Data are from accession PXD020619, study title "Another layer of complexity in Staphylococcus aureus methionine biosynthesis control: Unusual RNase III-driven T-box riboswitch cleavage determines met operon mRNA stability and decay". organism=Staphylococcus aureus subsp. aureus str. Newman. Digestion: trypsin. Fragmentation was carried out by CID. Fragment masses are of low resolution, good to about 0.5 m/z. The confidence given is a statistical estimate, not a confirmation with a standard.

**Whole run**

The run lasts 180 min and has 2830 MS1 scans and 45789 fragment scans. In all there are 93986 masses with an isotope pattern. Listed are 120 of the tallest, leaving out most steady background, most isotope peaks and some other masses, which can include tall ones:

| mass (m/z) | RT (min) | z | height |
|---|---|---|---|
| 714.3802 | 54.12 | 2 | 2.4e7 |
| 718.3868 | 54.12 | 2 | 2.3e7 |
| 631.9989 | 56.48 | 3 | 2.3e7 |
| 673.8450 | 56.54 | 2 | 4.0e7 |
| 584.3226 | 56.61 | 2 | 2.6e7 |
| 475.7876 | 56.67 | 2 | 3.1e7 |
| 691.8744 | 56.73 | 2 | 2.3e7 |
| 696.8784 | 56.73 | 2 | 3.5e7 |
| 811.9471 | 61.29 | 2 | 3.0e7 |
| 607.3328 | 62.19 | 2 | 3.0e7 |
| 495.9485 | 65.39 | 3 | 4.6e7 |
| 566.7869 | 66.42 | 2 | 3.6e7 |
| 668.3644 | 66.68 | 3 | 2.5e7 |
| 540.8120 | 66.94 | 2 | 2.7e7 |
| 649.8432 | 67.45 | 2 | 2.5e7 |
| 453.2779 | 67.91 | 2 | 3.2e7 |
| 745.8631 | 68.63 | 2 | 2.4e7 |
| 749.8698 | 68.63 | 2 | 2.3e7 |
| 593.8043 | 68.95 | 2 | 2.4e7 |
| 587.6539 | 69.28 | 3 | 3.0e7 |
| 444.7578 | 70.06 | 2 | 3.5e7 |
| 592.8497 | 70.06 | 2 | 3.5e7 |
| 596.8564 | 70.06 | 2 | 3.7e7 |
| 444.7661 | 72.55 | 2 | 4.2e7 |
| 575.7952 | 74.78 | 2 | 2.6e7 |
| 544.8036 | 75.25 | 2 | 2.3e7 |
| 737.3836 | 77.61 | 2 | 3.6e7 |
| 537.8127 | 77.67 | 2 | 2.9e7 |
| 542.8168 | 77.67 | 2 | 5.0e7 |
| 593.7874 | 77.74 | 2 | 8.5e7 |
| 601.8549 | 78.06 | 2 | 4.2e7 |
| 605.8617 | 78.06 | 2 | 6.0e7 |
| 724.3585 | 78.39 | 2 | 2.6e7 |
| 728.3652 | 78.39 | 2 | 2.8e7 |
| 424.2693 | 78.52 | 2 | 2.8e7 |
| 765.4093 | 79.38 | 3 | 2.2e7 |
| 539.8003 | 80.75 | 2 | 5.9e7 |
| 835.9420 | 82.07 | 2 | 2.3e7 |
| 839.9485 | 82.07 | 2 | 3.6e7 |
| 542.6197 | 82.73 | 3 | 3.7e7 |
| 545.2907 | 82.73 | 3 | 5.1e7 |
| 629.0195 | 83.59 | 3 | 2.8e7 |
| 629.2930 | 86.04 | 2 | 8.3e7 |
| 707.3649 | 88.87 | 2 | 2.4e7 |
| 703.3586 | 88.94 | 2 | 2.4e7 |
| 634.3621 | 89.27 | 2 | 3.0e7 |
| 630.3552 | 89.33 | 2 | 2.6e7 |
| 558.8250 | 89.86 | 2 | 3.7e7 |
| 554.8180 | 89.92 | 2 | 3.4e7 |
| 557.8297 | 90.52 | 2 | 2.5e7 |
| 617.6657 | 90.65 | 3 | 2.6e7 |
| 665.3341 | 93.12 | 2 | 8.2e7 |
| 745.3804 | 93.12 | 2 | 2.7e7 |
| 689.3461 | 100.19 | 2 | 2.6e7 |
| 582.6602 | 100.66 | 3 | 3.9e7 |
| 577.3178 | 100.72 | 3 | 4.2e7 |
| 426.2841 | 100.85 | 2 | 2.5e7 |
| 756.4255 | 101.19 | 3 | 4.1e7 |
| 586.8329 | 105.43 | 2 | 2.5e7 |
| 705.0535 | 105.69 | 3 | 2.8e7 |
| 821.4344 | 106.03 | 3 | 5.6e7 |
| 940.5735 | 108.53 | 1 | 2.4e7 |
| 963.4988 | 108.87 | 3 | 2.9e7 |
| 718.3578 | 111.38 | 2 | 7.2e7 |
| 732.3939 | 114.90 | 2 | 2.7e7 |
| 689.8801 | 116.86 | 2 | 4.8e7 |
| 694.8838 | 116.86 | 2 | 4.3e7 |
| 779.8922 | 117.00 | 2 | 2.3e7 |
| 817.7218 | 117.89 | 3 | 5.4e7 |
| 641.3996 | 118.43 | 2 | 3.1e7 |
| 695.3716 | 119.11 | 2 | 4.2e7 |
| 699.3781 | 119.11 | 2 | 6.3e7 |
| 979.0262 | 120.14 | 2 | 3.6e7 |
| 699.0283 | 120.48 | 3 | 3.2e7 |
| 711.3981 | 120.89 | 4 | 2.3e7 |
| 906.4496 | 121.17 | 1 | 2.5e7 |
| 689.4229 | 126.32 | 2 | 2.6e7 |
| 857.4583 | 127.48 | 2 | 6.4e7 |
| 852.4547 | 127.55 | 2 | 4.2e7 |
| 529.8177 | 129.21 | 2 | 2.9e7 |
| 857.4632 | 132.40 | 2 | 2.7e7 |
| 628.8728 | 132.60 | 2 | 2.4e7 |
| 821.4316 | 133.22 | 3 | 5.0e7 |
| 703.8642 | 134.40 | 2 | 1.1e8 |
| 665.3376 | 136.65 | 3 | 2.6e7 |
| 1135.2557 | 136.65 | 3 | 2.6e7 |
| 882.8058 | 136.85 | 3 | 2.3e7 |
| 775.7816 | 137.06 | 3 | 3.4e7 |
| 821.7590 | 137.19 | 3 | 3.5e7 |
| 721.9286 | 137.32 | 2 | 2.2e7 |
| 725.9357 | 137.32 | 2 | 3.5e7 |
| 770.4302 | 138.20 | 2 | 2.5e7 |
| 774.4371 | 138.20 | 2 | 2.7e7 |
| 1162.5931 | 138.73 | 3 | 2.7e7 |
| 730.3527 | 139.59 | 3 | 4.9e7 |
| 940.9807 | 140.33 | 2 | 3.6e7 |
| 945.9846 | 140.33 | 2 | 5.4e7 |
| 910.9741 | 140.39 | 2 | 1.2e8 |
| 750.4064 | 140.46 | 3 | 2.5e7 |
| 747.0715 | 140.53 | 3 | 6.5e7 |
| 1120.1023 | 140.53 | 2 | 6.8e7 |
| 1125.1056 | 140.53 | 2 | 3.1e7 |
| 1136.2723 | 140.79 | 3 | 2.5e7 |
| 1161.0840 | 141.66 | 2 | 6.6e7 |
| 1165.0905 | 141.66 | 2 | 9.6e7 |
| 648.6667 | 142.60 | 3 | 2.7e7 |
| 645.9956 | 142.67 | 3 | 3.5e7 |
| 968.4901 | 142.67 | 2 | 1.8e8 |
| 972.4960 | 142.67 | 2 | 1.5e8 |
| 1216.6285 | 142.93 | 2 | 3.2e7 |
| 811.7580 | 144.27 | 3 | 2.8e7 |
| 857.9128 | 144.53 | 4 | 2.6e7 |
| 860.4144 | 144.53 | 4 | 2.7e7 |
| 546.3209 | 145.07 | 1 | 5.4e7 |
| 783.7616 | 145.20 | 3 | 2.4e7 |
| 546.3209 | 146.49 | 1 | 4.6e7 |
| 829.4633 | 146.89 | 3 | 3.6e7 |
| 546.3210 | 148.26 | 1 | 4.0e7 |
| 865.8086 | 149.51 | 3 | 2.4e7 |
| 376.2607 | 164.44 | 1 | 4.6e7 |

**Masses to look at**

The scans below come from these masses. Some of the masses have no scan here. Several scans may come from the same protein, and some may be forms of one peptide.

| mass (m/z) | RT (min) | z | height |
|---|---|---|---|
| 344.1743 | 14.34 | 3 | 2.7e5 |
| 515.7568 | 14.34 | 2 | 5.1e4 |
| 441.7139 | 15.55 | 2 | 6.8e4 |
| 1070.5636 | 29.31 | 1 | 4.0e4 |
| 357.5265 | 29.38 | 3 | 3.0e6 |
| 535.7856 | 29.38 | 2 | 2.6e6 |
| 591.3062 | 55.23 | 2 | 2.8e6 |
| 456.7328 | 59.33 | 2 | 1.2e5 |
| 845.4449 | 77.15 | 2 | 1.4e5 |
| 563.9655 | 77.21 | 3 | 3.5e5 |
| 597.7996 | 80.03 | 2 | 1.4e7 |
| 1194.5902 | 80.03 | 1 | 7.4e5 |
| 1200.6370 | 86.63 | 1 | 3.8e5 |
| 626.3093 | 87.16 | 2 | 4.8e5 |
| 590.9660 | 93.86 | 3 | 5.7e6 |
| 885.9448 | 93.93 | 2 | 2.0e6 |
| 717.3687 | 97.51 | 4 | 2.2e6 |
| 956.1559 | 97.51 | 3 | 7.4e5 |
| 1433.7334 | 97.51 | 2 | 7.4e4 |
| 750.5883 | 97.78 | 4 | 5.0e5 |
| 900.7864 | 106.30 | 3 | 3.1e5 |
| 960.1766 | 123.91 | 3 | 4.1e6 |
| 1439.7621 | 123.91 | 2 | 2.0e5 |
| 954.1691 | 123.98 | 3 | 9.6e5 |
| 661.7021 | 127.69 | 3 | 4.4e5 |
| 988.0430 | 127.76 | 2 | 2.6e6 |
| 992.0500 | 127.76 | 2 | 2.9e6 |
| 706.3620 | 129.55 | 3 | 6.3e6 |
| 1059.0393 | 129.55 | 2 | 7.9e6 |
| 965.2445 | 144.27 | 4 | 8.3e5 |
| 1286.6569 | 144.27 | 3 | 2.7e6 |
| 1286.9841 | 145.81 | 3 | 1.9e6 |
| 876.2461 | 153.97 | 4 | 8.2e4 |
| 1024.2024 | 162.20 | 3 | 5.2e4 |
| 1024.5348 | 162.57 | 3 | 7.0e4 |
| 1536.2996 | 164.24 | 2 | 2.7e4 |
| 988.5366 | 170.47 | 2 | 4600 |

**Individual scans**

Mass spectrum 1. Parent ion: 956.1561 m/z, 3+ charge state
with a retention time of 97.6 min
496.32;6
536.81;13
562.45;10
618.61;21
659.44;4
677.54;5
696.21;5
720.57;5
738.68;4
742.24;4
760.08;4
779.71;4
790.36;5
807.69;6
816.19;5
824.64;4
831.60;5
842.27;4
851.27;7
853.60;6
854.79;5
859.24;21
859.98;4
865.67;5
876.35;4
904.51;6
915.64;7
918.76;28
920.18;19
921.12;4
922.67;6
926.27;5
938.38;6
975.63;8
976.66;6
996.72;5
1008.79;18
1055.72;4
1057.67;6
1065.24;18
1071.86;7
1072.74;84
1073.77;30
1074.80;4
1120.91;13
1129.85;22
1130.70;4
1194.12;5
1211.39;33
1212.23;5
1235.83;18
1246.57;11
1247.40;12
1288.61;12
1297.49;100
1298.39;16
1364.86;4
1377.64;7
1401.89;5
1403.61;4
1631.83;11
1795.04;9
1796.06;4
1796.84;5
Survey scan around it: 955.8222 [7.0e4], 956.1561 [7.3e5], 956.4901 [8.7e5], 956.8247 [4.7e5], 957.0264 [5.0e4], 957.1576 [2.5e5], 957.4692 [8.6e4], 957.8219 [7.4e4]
Potential peptides:
1) IC(+57.02)TAYELDGK(+8.01)EITEYPANLDQLK(+8.01)R(+10.01) [firm]
Protein: Adenylosuccinate synthetase (purA, P65884)
Ion assignments: 562.45: y_4 | 677.54: y_5 | 904.51: y_7 | 975.63: y_8 | 1072.74: y_9 | 536.81: y_9²⁺ | 1235.83: y_10 | 618.61: y_10²⁺ | 1364.86: y_11 | 922.67: y_15²⁺ | 1008.79: y_17²⁺ | 1065.24: y_18²⁺ | 1129.85: y_19²⁺ | 1211.39: y_20²⁺ | 1246.57: y_21²⁺ | 1297.49: y_22²⁺ | 918.76: y_23³⁺ | 851.27: b_7 | 1288.61: b_11 | 1401.89: b_12 | 1631.83: b_14 | 1795.04: b_15 | 659.44: y_5-H2O | 1055.72: y_9-NH3 | 1120.91: y_19-H2O²⁺ | 859.24: y_22-H2O³⁺ | 976.66: y_8 iso1 | 1073.77: y_9 iso1 | 1796.06: b_15 iso1

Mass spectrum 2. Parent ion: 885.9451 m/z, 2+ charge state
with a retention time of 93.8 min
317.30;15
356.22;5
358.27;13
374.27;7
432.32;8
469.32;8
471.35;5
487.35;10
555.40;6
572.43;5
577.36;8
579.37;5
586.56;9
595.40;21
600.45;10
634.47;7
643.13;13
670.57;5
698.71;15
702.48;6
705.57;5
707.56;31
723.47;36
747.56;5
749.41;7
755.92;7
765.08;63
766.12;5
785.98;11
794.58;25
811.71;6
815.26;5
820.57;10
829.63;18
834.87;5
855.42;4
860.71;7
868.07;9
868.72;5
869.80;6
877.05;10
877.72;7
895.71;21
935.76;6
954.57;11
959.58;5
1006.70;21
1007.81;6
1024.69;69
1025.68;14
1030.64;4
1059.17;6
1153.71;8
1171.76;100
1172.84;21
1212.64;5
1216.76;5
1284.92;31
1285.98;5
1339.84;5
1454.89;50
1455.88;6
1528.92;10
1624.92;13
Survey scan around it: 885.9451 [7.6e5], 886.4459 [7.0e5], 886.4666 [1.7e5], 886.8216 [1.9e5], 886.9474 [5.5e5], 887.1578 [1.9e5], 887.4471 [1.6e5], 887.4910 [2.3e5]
Potential peptides:
1) IEDELFETAKYDGIK [firm]
Protein: Enolase (eno, A6QF85)
Ion assignments: 317.30: y_3 | 432.32: y_4 | 595.40: y_5 | 723.47: y_6 | 794.58: y_7 | 895.71: y_8 | 1024.69: y_9 | 1171.76: y_10 | 586.56: y_10²⁺ | 1284.92: y_11 | 643.13: y_11²⁺ | 707.56: y_12²⁺ | 1528.92: y_13 | 765.08: y_13²⁺ | 829.63: y_14²⁺ | 358.27: b_3 | 487.35: b_4 | 600.45: b_5 | 747.56: b_6 | 1339.84: b_11 | 1454.89: b_12 | 1624.92: b_14 | 705.57: y_6-H2O | 1006.70: y_9-H2O | 1153.71: y_10-H2O | 698.71: y_12-H2O²⁺ | 820.57: y_14-H2O²⁺ | 469.32: b_4-H2O | 959.58: b_8-H2O | 1030.64: b_9-H2O | 572.43: a_5 | 877.05: precursor-H2O²⁺ | 1007.81: y_9-H2O iso1 | 1025.68: y_9 iso1 | 1172.84: y_10 iso1 | 1285.98: y_11 iso1 | 1455.88: b_12 iso1

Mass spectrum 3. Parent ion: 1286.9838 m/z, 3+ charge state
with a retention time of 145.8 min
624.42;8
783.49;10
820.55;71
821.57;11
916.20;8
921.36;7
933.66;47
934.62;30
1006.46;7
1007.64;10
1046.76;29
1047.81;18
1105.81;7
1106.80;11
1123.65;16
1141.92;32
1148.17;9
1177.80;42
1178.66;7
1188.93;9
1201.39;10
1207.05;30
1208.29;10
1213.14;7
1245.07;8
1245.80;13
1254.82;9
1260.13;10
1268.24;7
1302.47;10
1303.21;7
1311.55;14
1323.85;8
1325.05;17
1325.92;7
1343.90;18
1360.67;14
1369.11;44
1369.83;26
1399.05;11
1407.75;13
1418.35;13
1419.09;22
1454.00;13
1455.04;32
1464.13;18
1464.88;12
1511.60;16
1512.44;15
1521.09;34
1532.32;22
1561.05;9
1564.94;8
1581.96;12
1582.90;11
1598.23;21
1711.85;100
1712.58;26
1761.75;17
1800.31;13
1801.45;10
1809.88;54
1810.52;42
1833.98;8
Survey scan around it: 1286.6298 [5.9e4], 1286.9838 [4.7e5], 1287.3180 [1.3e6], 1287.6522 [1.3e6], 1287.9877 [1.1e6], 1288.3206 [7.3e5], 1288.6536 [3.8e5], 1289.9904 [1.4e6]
Potential peptides:
1) QLPVPMMNIVN(+0.98)GGSHSDAPIAFQEFMILPVGATTFK [tentative]
Protein: Enolase (eno, A6QF85), if the peptide is right
Ion assignments: 624.42: y_6 | 820.55: y_8 | 933.66: y_9 | 1046.76: y_10 | 1177.80: y_11 | 1454.00: y_13 | 1581.96: y_14 | 1311.55: y_25²⁺ | 1369.11: y_26²⁺ | 1418.35: y_27²⁺ | 1809.88: y_34²⁺ | 1207.05: y_34³⁺ | 1123.65: b_10 | 1268.24: b_24²⁺ | 1464.13: b_27²⁺ | 1564.94: y_14-NH3 | 1302.47: y_25-H2O²⁺ | 1007.64: b_9-NH3 | 1105.81: b_10-H2O | 1455.04: b_27-H2O²⁺ | 821.57: y_8 iso1 | 934.62: y_9 iso1 | 1047.81: y_10 iso1 | 1178.66: y_11 iso1 | 1582.90: y_14 iso1

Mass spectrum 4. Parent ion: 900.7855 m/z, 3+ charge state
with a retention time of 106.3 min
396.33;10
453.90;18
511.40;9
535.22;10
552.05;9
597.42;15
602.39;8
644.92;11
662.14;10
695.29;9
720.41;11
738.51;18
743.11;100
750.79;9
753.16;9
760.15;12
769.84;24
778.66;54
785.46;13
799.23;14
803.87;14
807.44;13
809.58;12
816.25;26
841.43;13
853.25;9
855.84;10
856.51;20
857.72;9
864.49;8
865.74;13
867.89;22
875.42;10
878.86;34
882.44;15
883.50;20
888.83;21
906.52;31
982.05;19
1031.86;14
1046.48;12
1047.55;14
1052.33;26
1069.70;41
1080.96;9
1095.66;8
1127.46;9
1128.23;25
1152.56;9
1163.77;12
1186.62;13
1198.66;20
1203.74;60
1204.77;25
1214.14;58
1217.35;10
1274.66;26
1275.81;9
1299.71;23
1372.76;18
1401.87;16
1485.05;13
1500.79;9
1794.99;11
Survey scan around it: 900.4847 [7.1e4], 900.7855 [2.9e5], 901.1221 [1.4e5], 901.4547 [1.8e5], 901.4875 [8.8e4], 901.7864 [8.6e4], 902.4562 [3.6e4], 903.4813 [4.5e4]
Compared with scan 1, the neutral mass is about 166.11 Da lighter. Shared peaks include scan 1's b_12 and b_15. Shifted by that mass: that scan's y_4 to 396.33 (y_3 here), y_5 to 511.40 (y_4 here), y_7 to 738.51 (y_6 here), y_8 to 809.58 (y_7 here), y_9 to 906.52 (y_8 here).
Potential peptides:
1) IC(+57.02)TAYELDGK(+8.01)EITEYPANLDQLK(+8.01) [firm]
Protein: Adenylosuccinate synthetase (purA, P65884)
Ion assignments: 396.33: y_3 | 511.40: y_4 | 738.51: y_6 | 809.58: y_7 | 906.52: y_8 | 453.90: y_8²⁺ | 1069.70: y_9 | 1198.66: y_10 | 1299.71: y_11 | 867.89: y_15²⁺ | 1046.48: y_18²⁺ | 1128.23: y_19²⁺ | 1163.77: y_20²⁺ | 1214.14: y_21²⁺ | 644.92: b_11²⁺ | 1401.87: b_12 | 1794.99: b_15 | 1095.66: b_19²⁺ | 1217.35: b_21²⁺ | 743.11: b_13-H2O²⁺ | 807.44: b_14-H2O²⁺ | 720.41: b_6-H2O or y_6-H2O | 982.05: b_17²⁺ or y_17²⁺

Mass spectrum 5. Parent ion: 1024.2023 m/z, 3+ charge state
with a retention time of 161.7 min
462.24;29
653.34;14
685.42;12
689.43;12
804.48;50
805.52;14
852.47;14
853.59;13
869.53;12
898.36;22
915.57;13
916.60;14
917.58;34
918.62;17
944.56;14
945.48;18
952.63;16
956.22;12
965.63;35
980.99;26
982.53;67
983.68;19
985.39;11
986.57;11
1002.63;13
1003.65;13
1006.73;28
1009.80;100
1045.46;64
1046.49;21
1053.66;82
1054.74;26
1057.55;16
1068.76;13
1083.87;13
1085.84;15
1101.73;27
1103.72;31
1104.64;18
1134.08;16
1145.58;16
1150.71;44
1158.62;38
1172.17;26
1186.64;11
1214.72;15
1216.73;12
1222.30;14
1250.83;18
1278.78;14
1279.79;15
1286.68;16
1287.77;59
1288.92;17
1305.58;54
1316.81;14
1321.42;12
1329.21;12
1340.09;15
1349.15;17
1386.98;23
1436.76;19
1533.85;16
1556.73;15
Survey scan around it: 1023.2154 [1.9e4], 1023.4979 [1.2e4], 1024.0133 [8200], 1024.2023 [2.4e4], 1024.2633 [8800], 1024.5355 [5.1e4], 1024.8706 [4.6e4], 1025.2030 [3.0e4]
Potential peptides:
1) AVENVNEIIAPEIIEGEFSVLDQVSIDK [firm]
Protein: Enolase (eno, A6QF85)
Ion assignments: 462.24: y_4 | 689.43: y_6 | 804.48: y_7 | 917.58: y_8 | 1103.72: y_10 | 1250.83: y_11 | 1436.76: y_13 | 1009.80: y_18²⁺ | 1045.46: y_19²⁺ | 1101.73: y_20²⁺ | 1158.62: y_21²⁺ | 1329.21: y_24²⁺ | 869.53: b_8 | 982.53: b_9 | 1053.66: b_10 | 1150.71: b_11 | 1134.08: b_21²⁺ | 1305.58: b_24²⁺ | 852.47: b_8-NH3 | 1068.76: b_20-H2O²⁺ | 1279.79: b_12 or y_23²⁺ | 805.52: y_7 iso1 | 918.62: y_8 iso1 | 983.68: b_9 iso1 | 1054.74: b_10 iso1 | 1104.64: y_10 iso1

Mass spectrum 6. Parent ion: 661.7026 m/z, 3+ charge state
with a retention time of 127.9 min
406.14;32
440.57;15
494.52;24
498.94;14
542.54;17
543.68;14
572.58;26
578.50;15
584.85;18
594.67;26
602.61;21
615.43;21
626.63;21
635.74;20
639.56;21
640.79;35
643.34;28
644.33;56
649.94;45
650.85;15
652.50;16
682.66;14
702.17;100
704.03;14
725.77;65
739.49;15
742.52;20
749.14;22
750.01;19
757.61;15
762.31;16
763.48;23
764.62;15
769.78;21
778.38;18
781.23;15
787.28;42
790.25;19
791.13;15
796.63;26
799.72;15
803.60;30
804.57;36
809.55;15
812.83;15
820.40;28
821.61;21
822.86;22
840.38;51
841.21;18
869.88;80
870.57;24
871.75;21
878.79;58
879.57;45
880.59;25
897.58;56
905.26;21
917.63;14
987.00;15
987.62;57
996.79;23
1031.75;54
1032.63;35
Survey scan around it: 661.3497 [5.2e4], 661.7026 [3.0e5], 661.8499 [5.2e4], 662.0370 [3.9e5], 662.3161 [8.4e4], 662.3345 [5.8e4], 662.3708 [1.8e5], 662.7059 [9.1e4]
Potential peptides:
1) VQLVGDDLFVTNTEILAK(+8.01) [good]
Protein: Enolase (eno, A6QF85)
Ion assignments: 682.66: y_6 | 796.63: y_7 | 897.58: y_8 | 996.79: y_9 | 498.94: y_9²⁺ | 572.58: y_10²⁺ | 878.79: y_16²⁺ | 840.38: b_8 | 987.62: b_9 | 494.52: b_9²⁺ | 594.67: b_11²⁺ | 702.17: b_13²⁺ | 841.21: b_8 iso1

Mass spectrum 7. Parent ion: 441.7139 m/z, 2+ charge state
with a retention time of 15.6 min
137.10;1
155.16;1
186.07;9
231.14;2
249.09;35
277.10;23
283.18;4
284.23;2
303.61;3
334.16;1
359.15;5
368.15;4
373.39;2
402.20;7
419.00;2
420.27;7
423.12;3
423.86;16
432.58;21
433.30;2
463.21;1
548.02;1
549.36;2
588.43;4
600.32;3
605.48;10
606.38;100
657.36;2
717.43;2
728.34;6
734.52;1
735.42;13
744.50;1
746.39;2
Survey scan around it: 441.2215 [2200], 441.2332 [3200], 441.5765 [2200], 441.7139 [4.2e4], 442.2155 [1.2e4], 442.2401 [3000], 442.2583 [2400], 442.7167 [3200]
Potential peptides:
1) FEGEHGAK(+8.01) [firm]
Protein: Enolase (eno, A6QF85)
Ion assignments: 155.16: y_1 | 283.18: y_3 | 420.27: y_4 | 549.36: y_5 | 606.38: y_6 | 303.61: y_6²⁺ | 735.42: y_7 | 368.15: y_7²⁺ | 277.10: b_2 | 334.16: b_3 | 463.21: b_4 | 600.32: b_5 | 728.34: b_7 | 402.20: y_4-H2O | 588.43: y_6-H2O | 717.43: y_7-H2O | 249.09: a_2 | 432.58: precursor-H2O²⁺

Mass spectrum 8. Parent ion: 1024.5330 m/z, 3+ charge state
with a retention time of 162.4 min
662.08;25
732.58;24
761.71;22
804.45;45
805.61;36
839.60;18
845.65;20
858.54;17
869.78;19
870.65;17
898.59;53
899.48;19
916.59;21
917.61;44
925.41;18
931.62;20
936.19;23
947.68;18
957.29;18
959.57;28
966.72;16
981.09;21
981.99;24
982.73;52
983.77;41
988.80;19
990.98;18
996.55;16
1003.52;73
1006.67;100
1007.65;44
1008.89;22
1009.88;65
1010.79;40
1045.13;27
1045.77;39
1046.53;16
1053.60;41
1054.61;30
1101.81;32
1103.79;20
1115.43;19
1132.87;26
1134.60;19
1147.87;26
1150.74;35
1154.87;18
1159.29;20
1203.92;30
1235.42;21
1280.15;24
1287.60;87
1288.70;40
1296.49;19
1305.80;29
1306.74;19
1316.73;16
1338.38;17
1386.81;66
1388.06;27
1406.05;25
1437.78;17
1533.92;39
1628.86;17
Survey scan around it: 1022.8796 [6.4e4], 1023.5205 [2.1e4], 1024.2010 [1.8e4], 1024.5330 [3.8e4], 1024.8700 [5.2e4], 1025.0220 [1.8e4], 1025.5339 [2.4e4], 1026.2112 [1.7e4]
Potential peptides:
1) AVENVNEIIAPEIIEGEFSVLDQVSIDK isolated at M+1 [speculative]
2) AVEN(+0.98)VNEIIAPEIIEGEFSVLDQVSIDK [speculative]
3) AVENVN(+0.98)EIIAPEIIEGEFSVLDQVSIDK [speculative]
Protein: Enolase (eno, A6QF85), if the peptide is right
Ion assignments (first sequence): 804.45: y_7 | 917.61: y_8 | 1103.79: y_10 | 1009.88: y_18²⁺ | 1045.13: y_19²⁺ | 1101.81: y_20²⁺ | 982.73: b_9 | 1053.60: b_10 | 1150.74: b_11 | 1296.49: b_24-H2O²⁺ | 983.77: b_9 iso1 | 1054.61: b_10 iso1

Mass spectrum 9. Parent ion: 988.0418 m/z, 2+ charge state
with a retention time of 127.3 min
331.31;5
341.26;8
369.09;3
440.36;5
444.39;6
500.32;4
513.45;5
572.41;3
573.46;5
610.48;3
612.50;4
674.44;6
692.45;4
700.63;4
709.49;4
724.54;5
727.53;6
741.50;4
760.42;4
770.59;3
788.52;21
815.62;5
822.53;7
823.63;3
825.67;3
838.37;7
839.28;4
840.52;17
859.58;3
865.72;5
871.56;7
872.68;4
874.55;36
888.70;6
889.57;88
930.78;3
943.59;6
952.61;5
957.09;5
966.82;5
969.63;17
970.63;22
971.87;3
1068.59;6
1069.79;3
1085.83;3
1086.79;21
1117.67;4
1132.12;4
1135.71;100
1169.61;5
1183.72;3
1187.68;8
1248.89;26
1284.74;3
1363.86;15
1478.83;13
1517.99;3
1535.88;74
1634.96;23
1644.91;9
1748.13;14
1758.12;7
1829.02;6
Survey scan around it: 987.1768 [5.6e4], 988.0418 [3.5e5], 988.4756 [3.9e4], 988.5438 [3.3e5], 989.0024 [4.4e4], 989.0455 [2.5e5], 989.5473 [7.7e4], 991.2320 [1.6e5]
Against scan 6, this peptide measures about 8.02 Da lighter. The peaks in common include that scan's b_8. Shifted by that mass, divided by the ion's charge: scan 6's y_6 to 674.44, y_7 to 788.52, y_8 to 889.57, y_16²⁺ to 874.55.
Potential peptides:
1) VQLVGDDLFVTNTEILAK [firm]
Protein: Enolase (eno, A6QF85)
Ion assignments: 331.31: y_3 | 444.39: y_4 | 573.46: y_5 | 674.44: y_6 | 788.52: y_7 | 889.57: y_8 | 1135.71: y_10 | 1248.89: y_11 | 1363.86: y_12 | 1478.83: y_13 | 1535.88: y_14 | 1634.96: y_15 | 1748.13: y_16 | 874.55: y_16²⁺ | 341.26: b_3 | 440.36: b_4 | 612.50: b_6 | 727.53: b_7 | 840.52: b_8 | 1086.79: b_10 | 1187.68: b_11 | 1644.91: b_15 | 1758.12: b_16 | 1829.02: b_17 | 770.59: y_7-H2O | 871.56: y_8-H2O | 1117.67: y_10-H2O | 1517.99: y_14-H2O | 709.49: b_7-H2O | 822.53: b_8-H2O | 969.63: b_9-H2O | 1068.59: b_10-H2O | 1169.61: b_11-H2O | 1284.74: b_12-NH3 | 970.63: y_9-H2O or b_9-NH3 | 872.68: y_8-H2O iso1 | 1069.79: b_10-H2O iso1

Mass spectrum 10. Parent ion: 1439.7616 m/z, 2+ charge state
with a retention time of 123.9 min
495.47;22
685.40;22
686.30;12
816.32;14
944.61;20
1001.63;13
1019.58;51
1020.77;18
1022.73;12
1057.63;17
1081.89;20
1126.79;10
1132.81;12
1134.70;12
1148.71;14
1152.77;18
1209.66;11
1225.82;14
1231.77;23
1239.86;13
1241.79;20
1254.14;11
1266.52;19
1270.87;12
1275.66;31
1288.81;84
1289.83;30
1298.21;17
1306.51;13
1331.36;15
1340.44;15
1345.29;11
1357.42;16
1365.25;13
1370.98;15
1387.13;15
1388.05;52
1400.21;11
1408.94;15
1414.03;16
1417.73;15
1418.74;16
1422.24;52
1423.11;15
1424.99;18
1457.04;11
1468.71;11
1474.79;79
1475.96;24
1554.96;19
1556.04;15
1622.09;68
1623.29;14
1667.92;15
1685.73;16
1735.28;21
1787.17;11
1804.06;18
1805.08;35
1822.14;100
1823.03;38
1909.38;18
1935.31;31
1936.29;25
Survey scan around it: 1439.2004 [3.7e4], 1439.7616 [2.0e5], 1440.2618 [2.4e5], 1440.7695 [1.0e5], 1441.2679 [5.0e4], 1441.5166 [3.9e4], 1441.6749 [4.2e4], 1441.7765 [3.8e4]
Potential peptides:
1) ISELC(+57.02)NVQISIFSVGPDR(+10.01)EQTNLLK(+8.01) [firm]
Protein: Adenylosuccinate synthetase (purA, P65884)
Ion assignments: 495.47: y_4 | 1019.58: y_8 | 1134.70: y_9 | 1231.77: y_10 | 1288.81: y_11 | 1388.05: y_12 | 1474.79: y_13 | 1622.09: y_14 | 1735.28: y_15 | 1822.14: y_16 | 1935.31: y_17 | 1081.89: y_19²⁺ | 1275.66: y_22²⁺ | 816.32: b_7 | 944.61: b_8 | 1057.63: b_9 | 1306.51: b_23²⁺ | 1270.87: y_11-H2O | 1370.98: y_12-NH3 | 1804.06: y_16-H2O | 1805.08: y_16-NH3 | 1126.79: b_10-H2O | 1239.86: b_11-H2O | 1020.77: y_8 iso1 | 1289.83: y_11 iso1 | 1475.96: y_13 iso1 | 1823.03: y_16 iso1 | 1936.29: y_17 iso1

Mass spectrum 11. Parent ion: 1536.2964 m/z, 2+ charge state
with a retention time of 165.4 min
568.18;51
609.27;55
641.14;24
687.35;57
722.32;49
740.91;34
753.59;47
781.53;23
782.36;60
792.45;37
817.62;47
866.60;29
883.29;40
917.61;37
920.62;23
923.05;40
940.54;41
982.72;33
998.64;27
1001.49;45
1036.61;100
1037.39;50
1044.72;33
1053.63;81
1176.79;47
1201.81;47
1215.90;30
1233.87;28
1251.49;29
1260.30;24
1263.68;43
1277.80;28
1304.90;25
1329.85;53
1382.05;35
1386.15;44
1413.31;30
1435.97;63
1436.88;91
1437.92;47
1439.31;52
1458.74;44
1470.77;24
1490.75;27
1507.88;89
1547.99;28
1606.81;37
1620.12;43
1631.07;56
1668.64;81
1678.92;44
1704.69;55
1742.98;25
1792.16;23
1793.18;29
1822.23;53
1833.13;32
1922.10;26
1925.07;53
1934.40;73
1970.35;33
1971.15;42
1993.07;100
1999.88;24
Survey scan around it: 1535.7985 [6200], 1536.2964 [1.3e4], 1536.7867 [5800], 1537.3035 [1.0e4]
Potential peptides:
1) AVENVNEIIAPEIIEGEFSVLDQVSIDK isolated at M+1 [speculative]
Protein: Enolase (eno, A6QF85), if the peptide is right
Ion assignments: 917.61: y_8 | 1436.88: y_13 | 1678.92: y_15 | 1792.16: y_16 | 1386.15: y_25²⁺ | 982.72: b_9 | 1053.63: b_10 | 998.64: y_9-H2O | 1999.88: y_18-H2O | 609.27: b_6-H2O | 1251.49: a_12 | 1437.92: y_13 iso1 | 1793.18: y_16 iso1

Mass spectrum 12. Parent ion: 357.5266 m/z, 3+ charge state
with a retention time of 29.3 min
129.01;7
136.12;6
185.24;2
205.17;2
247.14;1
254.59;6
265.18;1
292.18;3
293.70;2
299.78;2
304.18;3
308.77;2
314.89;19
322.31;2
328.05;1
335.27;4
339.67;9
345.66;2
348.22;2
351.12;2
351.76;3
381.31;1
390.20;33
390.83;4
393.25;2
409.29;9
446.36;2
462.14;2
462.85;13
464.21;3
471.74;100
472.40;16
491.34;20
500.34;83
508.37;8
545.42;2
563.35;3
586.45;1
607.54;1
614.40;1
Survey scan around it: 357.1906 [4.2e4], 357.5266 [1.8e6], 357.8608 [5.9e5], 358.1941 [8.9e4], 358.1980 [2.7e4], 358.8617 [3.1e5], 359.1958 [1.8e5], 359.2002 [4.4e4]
Potential peptides:
1) AGYTAVVSHR(+10.01) [firm]
Protein: Enolase (eno, A6QF85)
Ion assignments: 322.31: y_2 | 409.29: y_3 | 508.37: y_4 | 339.67: y_6²⁺ | 390.20: y_7²⁺ | 471.74: y_8²⁺ | 314.89: y_8³⁺ | 500.34: y_9²⁺ | 129.01: b_2 | 292.18: b_3 | 464.21: b_5 | 563.35: b_6 | 462.85: y_8-H2O²⁺ | 545.42: b_6-H2O | 491.34: y_4-NH3 or y_9-H2O²⁺ | 136.12: Y immonium

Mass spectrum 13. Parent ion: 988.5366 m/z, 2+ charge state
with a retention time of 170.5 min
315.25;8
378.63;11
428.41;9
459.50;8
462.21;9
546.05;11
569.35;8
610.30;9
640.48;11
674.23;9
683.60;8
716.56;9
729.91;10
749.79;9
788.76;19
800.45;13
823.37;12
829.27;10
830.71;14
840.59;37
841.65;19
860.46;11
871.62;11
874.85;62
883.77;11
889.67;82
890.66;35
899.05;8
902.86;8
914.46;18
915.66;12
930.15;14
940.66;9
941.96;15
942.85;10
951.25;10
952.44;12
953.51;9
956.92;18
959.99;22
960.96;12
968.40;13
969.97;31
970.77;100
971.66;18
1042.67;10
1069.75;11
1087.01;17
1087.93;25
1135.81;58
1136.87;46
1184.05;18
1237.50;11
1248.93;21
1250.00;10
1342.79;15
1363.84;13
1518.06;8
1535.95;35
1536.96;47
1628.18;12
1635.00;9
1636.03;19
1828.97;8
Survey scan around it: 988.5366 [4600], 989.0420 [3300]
Potential peptides:
1) VQ(+0.98)LVGDDLFVTNTEILAK [tentative]
2) VQLVGDDLFVTNTEILAK isolated at M+1 [speculative]
Protein: Enolase (eno, A6QF85), if the peptide is right
Ion assignments (first sequence): 788.76: y_7 | 889.67: y_8 | 1135.81: y_10 | 1248.93: y_11 | 1363.84: y_12 | 1535.95: y_14 | 1635.00: y_15 | 874.85: y_16²⁺ | 841.65: b_8 | 871.62: y_8-H2O | 1518.06: y_14-H2O | 1069.75: b_10-H2O | 970.77: y_9-H2O or b_9-H2O | 890.66: y_8 iso1 | 1136.87: y_10 iso1 | 1250.00: y_11 iso1

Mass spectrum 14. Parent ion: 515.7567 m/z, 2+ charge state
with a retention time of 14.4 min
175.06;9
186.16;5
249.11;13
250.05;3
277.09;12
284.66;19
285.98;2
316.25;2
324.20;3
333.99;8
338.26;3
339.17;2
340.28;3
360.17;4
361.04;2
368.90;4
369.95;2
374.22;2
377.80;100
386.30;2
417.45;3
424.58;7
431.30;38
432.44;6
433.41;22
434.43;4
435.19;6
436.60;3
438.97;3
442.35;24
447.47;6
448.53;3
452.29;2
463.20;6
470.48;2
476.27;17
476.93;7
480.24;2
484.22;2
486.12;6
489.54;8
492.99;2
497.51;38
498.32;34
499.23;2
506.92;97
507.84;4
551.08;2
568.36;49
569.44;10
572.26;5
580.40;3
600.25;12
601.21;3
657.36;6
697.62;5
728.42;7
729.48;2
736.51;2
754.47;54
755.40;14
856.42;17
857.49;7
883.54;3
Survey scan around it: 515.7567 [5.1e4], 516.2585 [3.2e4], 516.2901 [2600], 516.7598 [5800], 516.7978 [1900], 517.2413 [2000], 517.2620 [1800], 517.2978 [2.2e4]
Compared with scan 7, the neutral mass is about 148.09 Da heavier. The peaks in common include scan 7's b_2, b_4, b_5 and b_7. Shifted by that mass, divided by the ion's charge: scan 7's y_3 to 431.30 (y_4 here), y_4 to 568.36 (y_5 here), y_6 to 754.47 (y_7 here), y_6²⁺ to 377.80 (y_7²⁺ here), y_7 to 883.54 (y_8 here).
Potential peptides:
1) FEGEHGAKR [firm]
Protein: Enolase (eno, A6QF85)
Ion assignments: 175.06: y_1 | 374.22: y_3 | 431.30: y_4 | 568.36: y_5 | 284.66: y_5²⁺ | 754.47: y_7 | 377.80: y_7²⁺ | 883.54: y_8 | 442.35: y_8²⁺ | 277.09: b_2 | 463.20: b_4 | 600.25: b_5 | 657.36: b_6 | 728.42: b_7 | 856.42: b_8 | 433.41: y_8-H2O²⁺ | 316.25: b_3-H2O | 249.11: a_2 | 435.19: a_4 | 572.26: a_5 | 506.92: precursor-H2O²⁺ | 432.44: y_4 iso1 | 569.44: y_5 iso1 | 601.21: b_5 iso1 | 729.48: b_7 iso1 | 755.40: y_7 iso1 | 857.49: b_8 iso1

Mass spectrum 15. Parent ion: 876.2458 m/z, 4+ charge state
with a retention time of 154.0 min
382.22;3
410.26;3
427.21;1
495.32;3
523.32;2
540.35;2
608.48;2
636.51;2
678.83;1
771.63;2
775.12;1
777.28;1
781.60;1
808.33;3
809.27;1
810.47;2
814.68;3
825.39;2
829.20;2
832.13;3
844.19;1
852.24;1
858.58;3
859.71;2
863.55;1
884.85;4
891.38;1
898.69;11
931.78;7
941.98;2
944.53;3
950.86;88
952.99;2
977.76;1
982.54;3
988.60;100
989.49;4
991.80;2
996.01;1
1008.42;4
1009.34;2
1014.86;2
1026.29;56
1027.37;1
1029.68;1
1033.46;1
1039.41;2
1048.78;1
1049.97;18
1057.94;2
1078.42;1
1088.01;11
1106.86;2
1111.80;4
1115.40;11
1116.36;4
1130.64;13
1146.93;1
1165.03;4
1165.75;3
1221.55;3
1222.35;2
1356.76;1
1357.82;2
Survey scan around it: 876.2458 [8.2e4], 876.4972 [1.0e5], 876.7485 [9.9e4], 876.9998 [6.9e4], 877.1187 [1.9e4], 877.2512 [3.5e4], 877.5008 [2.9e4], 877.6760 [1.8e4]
Potential peptides:
1) LGANAILGVSIAVARAAADLLGQPLYKYLGGFNGK [firm]
Protein: Enolase (eno, A6QF85)
Ion assignments: 771.63: y_14²⁺ | 808.33: y_23³⁺ | 832.13: y_24³⁺ | 898.69: y_26³⁺ | 950.86: y_28³⁺ | 988.60: y_29³⁺ | 1026.29: y_30³⁺ | 1049.97: y_31³⁺ | 1088.01: y_32³⁺ | 1130.64: y_34³⁺ | 410.26: b_5-NH3 | 523.32: b_6-NH3

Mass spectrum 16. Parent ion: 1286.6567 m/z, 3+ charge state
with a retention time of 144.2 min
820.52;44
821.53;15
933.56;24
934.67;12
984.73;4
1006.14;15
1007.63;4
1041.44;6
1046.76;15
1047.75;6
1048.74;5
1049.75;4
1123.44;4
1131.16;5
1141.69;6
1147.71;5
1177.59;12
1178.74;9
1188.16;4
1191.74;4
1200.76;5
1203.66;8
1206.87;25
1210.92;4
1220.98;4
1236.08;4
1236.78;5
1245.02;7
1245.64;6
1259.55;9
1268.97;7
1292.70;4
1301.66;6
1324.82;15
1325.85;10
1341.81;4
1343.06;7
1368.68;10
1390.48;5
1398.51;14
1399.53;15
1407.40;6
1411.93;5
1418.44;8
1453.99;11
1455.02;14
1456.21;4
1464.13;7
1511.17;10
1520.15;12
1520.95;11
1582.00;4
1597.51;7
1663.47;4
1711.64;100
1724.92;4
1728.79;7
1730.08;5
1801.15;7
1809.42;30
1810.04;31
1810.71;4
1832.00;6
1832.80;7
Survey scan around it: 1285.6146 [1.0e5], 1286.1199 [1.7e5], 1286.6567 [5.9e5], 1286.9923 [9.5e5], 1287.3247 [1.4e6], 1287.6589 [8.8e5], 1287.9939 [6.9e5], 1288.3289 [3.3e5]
Potential peptides:
1) QLPVPMMNIVNGGSHSDAPIAFQEFMILPVGATTFK [good]
Protein: Enolase (eno, A6QF85)
Ion assignments: 820.52: y_8 | 933.56: y_9 | 1046.76: y_10 | 1177.59: y_11 | 1324.82: y_12 | 1453.99: y_13 | 1582.00: y_14 | 1210.92: y_22²⁺ | 1520.15: b_28²⁺ | 1007.63: b_9-NH3 | 1511.17: b_28-H2O²⁺ or b_28-NH3²⁺ | 821.53: y_8 iso1 | 934.67: y_9 iso1 | 1047.75: y_10 iso1 | 1178.74: y_11 iso1 | 1325.85: y_12 iso1

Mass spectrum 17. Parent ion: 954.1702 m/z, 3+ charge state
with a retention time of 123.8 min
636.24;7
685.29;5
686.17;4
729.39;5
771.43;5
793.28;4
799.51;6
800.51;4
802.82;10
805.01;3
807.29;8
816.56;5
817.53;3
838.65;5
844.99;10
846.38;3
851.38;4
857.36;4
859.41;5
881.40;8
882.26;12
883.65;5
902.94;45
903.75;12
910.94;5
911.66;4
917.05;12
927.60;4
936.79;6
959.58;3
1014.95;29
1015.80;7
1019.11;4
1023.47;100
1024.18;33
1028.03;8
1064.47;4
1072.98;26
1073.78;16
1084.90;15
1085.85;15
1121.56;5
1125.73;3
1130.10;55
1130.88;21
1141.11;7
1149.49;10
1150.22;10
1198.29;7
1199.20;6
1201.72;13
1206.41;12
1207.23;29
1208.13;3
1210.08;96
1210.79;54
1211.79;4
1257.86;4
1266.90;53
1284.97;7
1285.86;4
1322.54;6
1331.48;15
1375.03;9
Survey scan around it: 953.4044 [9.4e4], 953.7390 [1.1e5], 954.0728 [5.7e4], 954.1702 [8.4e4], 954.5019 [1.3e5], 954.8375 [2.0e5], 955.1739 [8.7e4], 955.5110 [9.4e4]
Potential peptides:
1) ISELC(+57.02)NVQISIFSVGPDREQTNLLK [good]
Protein: Adenylosuccinate synthetase (purA, P65884)
Ion assignments: 802.82: y_14²⁺ | 902.94: y_16²⁺ | 1023.47: y_18²⁺ | 1130.10: y_20²⁺ | 1210.08: y_21²⁺ | 1072.98: b_19²⁺ or y_19²⁺

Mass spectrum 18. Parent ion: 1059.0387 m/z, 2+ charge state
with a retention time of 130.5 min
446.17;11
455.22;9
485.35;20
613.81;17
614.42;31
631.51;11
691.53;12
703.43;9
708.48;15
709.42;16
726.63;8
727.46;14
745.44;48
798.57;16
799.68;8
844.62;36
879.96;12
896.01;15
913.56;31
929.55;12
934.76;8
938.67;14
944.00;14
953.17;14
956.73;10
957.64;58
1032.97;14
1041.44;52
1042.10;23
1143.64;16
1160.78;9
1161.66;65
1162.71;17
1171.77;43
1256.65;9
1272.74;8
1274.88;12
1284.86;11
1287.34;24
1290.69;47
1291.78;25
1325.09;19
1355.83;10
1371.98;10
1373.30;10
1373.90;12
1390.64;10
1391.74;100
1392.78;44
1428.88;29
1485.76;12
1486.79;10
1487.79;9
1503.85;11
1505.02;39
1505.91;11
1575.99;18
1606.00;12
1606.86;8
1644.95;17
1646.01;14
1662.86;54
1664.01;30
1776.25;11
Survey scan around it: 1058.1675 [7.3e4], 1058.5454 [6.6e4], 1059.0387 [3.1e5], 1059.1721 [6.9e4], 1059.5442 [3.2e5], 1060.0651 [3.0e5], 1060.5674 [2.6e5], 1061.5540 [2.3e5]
Potential peptides:
1) VNQIGTLTETFDAIEMAQK(+8.01) [firm]
Protein: Enolase (eno, A6QF85)
Ion assignments: 485.35: y_4 | 614.42: y_5 | 727.46: y_6 | 798.57: y_7 | 913.56: y_8 | 1161.66: y_10 | 1290.69: y_11 | 1391.74: y_12 | 1505.02: y_13 | 1606.00: y_14 | 1662.86: y_15 | 455.22: b_4 | 726.63: b_7 | 956.73: b_9 | 1390.64: b_13 | 1503.85: b_14 | 1143.64: y_10-H2O | 708.48: b_7-H2O | 938.67: b_9-H2O | 1485.76: b_14-H2O | 709.42: y_6-H2O or b_7-NH3 | 799.68: y_7 iso1 | 1162.71: y_10 iso1 | 1291.78: y_11 iso1 | 1392.78: y_12 iso1 | 1505.91: y_13 iso1 | 1606.86: y_14 iso1 | 1664.01: y_15 iso1

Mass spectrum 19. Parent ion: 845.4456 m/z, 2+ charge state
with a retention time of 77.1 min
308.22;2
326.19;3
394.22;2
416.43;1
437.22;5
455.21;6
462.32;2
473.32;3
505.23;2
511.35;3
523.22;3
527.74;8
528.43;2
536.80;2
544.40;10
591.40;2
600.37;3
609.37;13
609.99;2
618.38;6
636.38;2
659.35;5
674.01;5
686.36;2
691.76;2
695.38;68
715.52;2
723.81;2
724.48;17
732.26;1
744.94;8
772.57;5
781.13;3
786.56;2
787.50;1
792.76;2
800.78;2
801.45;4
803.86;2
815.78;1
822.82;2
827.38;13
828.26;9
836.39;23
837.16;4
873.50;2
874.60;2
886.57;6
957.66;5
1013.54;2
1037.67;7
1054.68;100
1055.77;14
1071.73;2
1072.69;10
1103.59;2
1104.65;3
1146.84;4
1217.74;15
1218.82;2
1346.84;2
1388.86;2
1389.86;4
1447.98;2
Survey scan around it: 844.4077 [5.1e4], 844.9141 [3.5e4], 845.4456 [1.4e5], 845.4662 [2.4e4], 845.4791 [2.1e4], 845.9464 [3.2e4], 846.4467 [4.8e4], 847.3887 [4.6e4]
Potential peptides:
1) EITEYPANLDQLKR [firm]
Protein: Adenylosuccinate synthetase (purA, P65884)
Ion assignments: 416.43: y_3 | 544.40: y_4 | 659.35: y_5 | 772.57: y_6 | 886.57: y_7 | 957.66: y_8 | 1054.68: y_9 | 527.74: y_9²⁺ | 1217.74: y_10 | 609.37: y_10²⁺ | 1346.84: y_11 | 674.01: y_11²⁺ | 724.48: y_12²⁺ | 781.13: y_13²⁺ | 473.32: b_4 | 636.38: b_5 | 1037.67: y_9-NH3 | 600.37: y_10-H2O²⁺ | 326.19: b_3-H2O | 455.21: b_4-H2O | 618.38: b_5-H2O | 786.56: b_7-H2O | 1013.54: b_9-H2O | 836.39: precursor-H2O²⁺ | 787.50: b_7-H2O iso1 | 1055.77: y_9 iso1 | 1218.82: y_10 iso1

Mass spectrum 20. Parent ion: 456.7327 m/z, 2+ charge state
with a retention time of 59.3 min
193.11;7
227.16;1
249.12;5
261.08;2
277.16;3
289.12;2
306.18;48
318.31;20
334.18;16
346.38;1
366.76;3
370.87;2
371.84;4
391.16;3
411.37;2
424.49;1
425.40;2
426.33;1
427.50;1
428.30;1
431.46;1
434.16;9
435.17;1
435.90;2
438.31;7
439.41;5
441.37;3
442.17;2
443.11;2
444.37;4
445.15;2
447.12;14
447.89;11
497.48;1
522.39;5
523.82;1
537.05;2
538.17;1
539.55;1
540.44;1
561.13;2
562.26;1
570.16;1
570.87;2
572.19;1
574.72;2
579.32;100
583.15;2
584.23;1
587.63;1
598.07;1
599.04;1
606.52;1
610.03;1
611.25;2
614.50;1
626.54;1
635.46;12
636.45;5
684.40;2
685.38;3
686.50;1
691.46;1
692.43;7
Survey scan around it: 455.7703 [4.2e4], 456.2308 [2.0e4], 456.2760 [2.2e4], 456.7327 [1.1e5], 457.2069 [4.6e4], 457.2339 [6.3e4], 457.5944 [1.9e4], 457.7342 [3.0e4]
Potential peptides: not identified

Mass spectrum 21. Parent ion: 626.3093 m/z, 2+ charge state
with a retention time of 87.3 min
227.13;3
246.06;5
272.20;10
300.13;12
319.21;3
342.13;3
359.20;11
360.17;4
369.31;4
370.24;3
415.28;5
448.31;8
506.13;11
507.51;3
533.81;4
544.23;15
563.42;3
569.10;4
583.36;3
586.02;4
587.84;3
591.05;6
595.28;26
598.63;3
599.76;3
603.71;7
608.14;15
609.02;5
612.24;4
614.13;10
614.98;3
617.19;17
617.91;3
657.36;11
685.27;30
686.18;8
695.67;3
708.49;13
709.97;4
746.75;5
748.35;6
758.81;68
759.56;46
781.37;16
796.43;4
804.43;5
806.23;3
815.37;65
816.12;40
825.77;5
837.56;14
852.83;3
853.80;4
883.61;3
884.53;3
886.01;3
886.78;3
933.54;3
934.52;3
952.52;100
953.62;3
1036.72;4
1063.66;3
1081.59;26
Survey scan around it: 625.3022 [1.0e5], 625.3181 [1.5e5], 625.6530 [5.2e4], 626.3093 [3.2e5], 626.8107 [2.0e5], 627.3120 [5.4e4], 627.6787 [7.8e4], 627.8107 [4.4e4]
Potential peptides:
1) (+57.02)-IEDELFETAK [good]
Protein: Enolase (eno, A6QF85)
Ion assignments: 319.21: y_3 | 448.31: y_4 | 595.28: y_5 | 708.49: y_6 | 837.56: y_7 | 952.52: y_8 | 1081.59: y_9 | 300.13: b_2 | 415.28: b_3 | 544.23: b_4 | 657.36: b_5 | 804.43: b_6 | 933.54: b_7 | 272.20: a_2 | 617.19: precursor-H2O²⁺ | 953.62: y_8 iso1

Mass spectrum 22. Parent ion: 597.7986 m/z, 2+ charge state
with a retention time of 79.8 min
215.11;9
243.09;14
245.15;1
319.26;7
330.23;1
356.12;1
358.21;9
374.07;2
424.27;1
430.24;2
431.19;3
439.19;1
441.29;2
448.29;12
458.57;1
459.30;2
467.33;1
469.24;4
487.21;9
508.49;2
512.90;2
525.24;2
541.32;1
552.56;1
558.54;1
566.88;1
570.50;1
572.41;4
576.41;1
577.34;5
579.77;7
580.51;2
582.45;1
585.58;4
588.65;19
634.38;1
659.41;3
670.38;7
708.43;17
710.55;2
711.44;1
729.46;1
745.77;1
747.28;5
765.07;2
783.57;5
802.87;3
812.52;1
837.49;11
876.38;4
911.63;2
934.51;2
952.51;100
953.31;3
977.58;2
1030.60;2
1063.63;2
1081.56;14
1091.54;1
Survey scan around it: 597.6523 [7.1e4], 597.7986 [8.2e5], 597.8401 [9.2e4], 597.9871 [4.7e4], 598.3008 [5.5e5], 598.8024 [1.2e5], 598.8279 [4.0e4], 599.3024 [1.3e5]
Relative to scan 21, the neutral mass is about 57.02 Da lighter. Recurring here: scan 21's y_3, y_4, y_6, y_7, y_8 and y_9. Shifted by that mass: that scan's b_2 to 243.09, b_3 to 358.21, b_4 to 487.21, b_6 to 747.28, b_7 to 876.38.
Potential peptides:
1) IEDELFETAK [firm]
Protein: Enolase (eno, A6QF85)
Ion assignments: 319.26: y_3 | 448.29: y_4 | 708.43: y_6 | 837.49: y_7 | 952.51: y_8 | 1081.56: y_9 | 243.09: b_2 | 358.21: b_3 | 487.21: b_4 | 747.28: b_6 | 876.38: b_7 | 431.19: y_4-NH3 | 577.34: y_5-H2O | 934.51: y_8-H2O | 1063.63: y_9-H2O | 469.24: b_4-H2O | 215.11: a_2 | 572.41: a_5 | 588.65: precursor-H2O²⁺

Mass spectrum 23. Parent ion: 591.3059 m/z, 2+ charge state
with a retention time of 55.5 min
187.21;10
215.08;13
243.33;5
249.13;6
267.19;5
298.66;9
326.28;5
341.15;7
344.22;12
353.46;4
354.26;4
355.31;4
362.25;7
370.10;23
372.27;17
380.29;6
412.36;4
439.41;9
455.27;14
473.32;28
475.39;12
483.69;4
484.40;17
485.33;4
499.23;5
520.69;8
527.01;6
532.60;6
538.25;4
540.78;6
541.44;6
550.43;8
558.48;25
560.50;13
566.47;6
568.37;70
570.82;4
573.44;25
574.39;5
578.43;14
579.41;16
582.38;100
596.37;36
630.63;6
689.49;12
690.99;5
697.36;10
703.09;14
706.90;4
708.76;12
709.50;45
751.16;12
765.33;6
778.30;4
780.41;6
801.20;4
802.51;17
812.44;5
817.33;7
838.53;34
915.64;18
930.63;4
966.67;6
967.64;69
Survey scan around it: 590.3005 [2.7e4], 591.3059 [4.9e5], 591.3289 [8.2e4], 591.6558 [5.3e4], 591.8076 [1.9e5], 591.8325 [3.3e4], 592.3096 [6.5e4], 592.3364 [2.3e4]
Potential peptides:
1) TLEELPENAR(+10.01) [firm]
Protein: Adenylosuccinate synthetase (purA, P65884)
Ion assignments: 499.23: y_4 | 596.37: y_5 | 298.66: y_5²⁺ | 709.50: y_6 | 838.53: y_7 | 967.64: y_8 | 484.40: y_8²⁺ | 215.08: b_2 | 344.22: b_3 | 473.32: b_4 | 812.44: b_7 | 578.43: y_5-H2O | 579.41: y_5-NH3 | 475.39: y_8-H2O²⁺ | 326.28: b_3-H2O | 455.27: b_4-H2O | 568.37: b_5-H2O | 187.21: a_2 | 582.38: precursor-H2O²⁺

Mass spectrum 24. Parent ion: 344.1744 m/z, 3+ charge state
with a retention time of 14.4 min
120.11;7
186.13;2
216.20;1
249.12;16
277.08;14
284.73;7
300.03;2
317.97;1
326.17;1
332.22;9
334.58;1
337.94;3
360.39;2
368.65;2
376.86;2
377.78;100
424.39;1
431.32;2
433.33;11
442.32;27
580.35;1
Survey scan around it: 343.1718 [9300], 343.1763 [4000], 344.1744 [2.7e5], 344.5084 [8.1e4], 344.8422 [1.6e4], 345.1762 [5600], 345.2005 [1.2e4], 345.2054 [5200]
Same neutral mass as scan 14, in a different charge state and at about the same time. Shared peaks include that scan's b_2, y_4, y_5²⁺, y_7²⁺ and y_8²⁺.
Potential peptides:
1) FEGEHGAKR [firm]
Protein: Enolase (eno, A6QF85)
Ion assignments: 431.32: y_4 | 284.73: y_5²⁺ | 377.78: y_7²⁺ | 442.32: y_8²⁺ | 277.08: b_2 | 433.33: y_8-H2O²⁺ | 249.12: a_2

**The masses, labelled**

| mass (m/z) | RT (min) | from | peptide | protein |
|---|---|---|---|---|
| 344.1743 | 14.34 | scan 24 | FEGEHGAKR | eno |
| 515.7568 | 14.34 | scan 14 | FEGEHGAKR | eno |
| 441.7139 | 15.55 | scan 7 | FEGEHGAK(+8.01) | eno |
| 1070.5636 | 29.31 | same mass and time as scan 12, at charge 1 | AGYTAVVSHR(+10.01) | eno |
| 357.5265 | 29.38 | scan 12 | AGYTAVVSHR(+10.01) | eno |
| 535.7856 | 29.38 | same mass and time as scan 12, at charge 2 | AGYTAVVSHR(+10.01) | eno |
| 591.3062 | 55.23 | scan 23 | TLEELPENAR(+10.01) | purA |
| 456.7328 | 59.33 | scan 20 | unknown | - |
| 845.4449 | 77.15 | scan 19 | EITEYPANLDQLKR | purA |
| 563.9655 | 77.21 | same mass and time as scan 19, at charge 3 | EITEYPANLDQLKR | purA |
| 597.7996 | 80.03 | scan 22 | IEDELFETAK | eno |
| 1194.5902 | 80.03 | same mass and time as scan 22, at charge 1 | IEDELFETAK | eno |
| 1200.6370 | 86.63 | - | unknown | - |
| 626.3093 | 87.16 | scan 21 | (+57.02)-IEDELFETAK | eno |
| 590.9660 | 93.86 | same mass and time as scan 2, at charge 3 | IEDELFETAKYDGIK | eno |
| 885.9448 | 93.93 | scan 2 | IEDELFETAKYDGIK | eno |
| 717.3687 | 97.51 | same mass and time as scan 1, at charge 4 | IC(+57.02)TAYELDGK(+8.01)EITEYPANLDQLK(+8.01)R(+10.01) | purA |
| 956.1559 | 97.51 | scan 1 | IC(+57.02)TAYELDGK(+8.01)EITEYPANLDQLK(+8.01)R(+10.01) | purA |
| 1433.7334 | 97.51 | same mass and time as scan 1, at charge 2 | IC(+57.02)TAYELDGK(+8.01)EITEYPANLDQLK(+8.01)R(+10.01) | purA |
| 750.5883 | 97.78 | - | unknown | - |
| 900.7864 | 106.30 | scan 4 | IC(+57.02)TAYELDGK(+8.01)EITEYPANLDQLK(+8.01) | purA |
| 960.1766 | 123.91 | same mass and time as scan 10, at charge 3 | ISELC(+57.02)NVQISIFSVGPDR(+10.01)EQTNLLK(+8.01) | purA |
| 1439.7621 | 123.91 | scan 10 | ISELC(+57.02)NVQISIFSVGPDR(+10.01)EQTNLLK(+8.01) | purA |
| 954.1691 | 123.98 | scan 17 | ISELC(+57.02)NVQISIFSVGPDREQTNLLK | purA |
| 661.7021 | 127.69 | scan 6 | VQLVGDDLFVTNTEILAK(+8.01) | eno |
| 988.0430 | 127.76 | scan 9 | VQLVGDDLFVTNTEILAK | eno |
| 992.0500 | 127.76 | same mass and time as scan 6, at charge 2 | VQLVGDDLFVTNTEILAK(+8.01) | eno |
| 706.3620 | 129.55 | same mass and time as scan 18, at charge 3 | VNQIGTLTETFDAIEMAQK(+8.01) | eno |
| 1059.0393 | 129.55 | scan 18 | VNQIGTLTETFDAIEMAQK(+8.01) | eno |
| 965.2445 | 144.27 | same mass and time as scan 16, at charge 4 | QLPVPMMNIVNGGSHSDAPIAFQEFMILPVGATTFK | eno |
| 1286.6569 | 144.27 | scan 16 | QLPVPMMNIVNGGSHSDAPIAFQEFMILPVGATTFK | eno |
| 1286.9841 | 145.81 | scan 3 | QLPVPMMNIVN(+0.98)GGSHSDAPIAFQEFMILPVGATTFK (uncertain) | eno, if the peptide is right |
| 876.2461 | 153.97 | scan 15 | LGANAILGVSIAVARAAADLLGQPLYKYLGGFNGK | eno |
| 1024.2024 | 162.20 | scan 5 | AVENVNEIIAPEIIEGEFSVLDQVSIDK | eno |
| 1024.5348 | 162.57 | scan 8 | AVENVNEIIAPEIIEGEFSVLDQVSIDK isolated at M+1 (only a guess) | eno, if the peptide is right |
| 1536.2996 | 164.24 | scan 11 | AVENVNEIIAPEIIEGEFSVLDQVSIDK isolated at M+1 (only a guess) | eno, if the peptide is right |
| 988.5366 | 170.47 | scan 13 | VQ(+0.98)LVGDDLFVTNTEILAK (only a guess) | eno, if the peptide is right |

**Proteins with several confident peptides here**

- Scans 1, 4, 10, 17, 19 and 23: 5 peptides of Adenylosuccinate synthetase (purA, P65884). These scans cover residues 342-365, 385-394 and 400-424 of its 427 residues.
- Scans 2, 5, 6, 7, 9, 12, 14, 15, 16, 18, 21, 22 and 24: 10 peptides of Enolase (eno, A6QF85). These scans cover residues 67-94, 108-178, 261-269, 313-330, 344-372 and 413-427 of its 434 residues. Scans 3, 8, 11 and 13 may belong here too.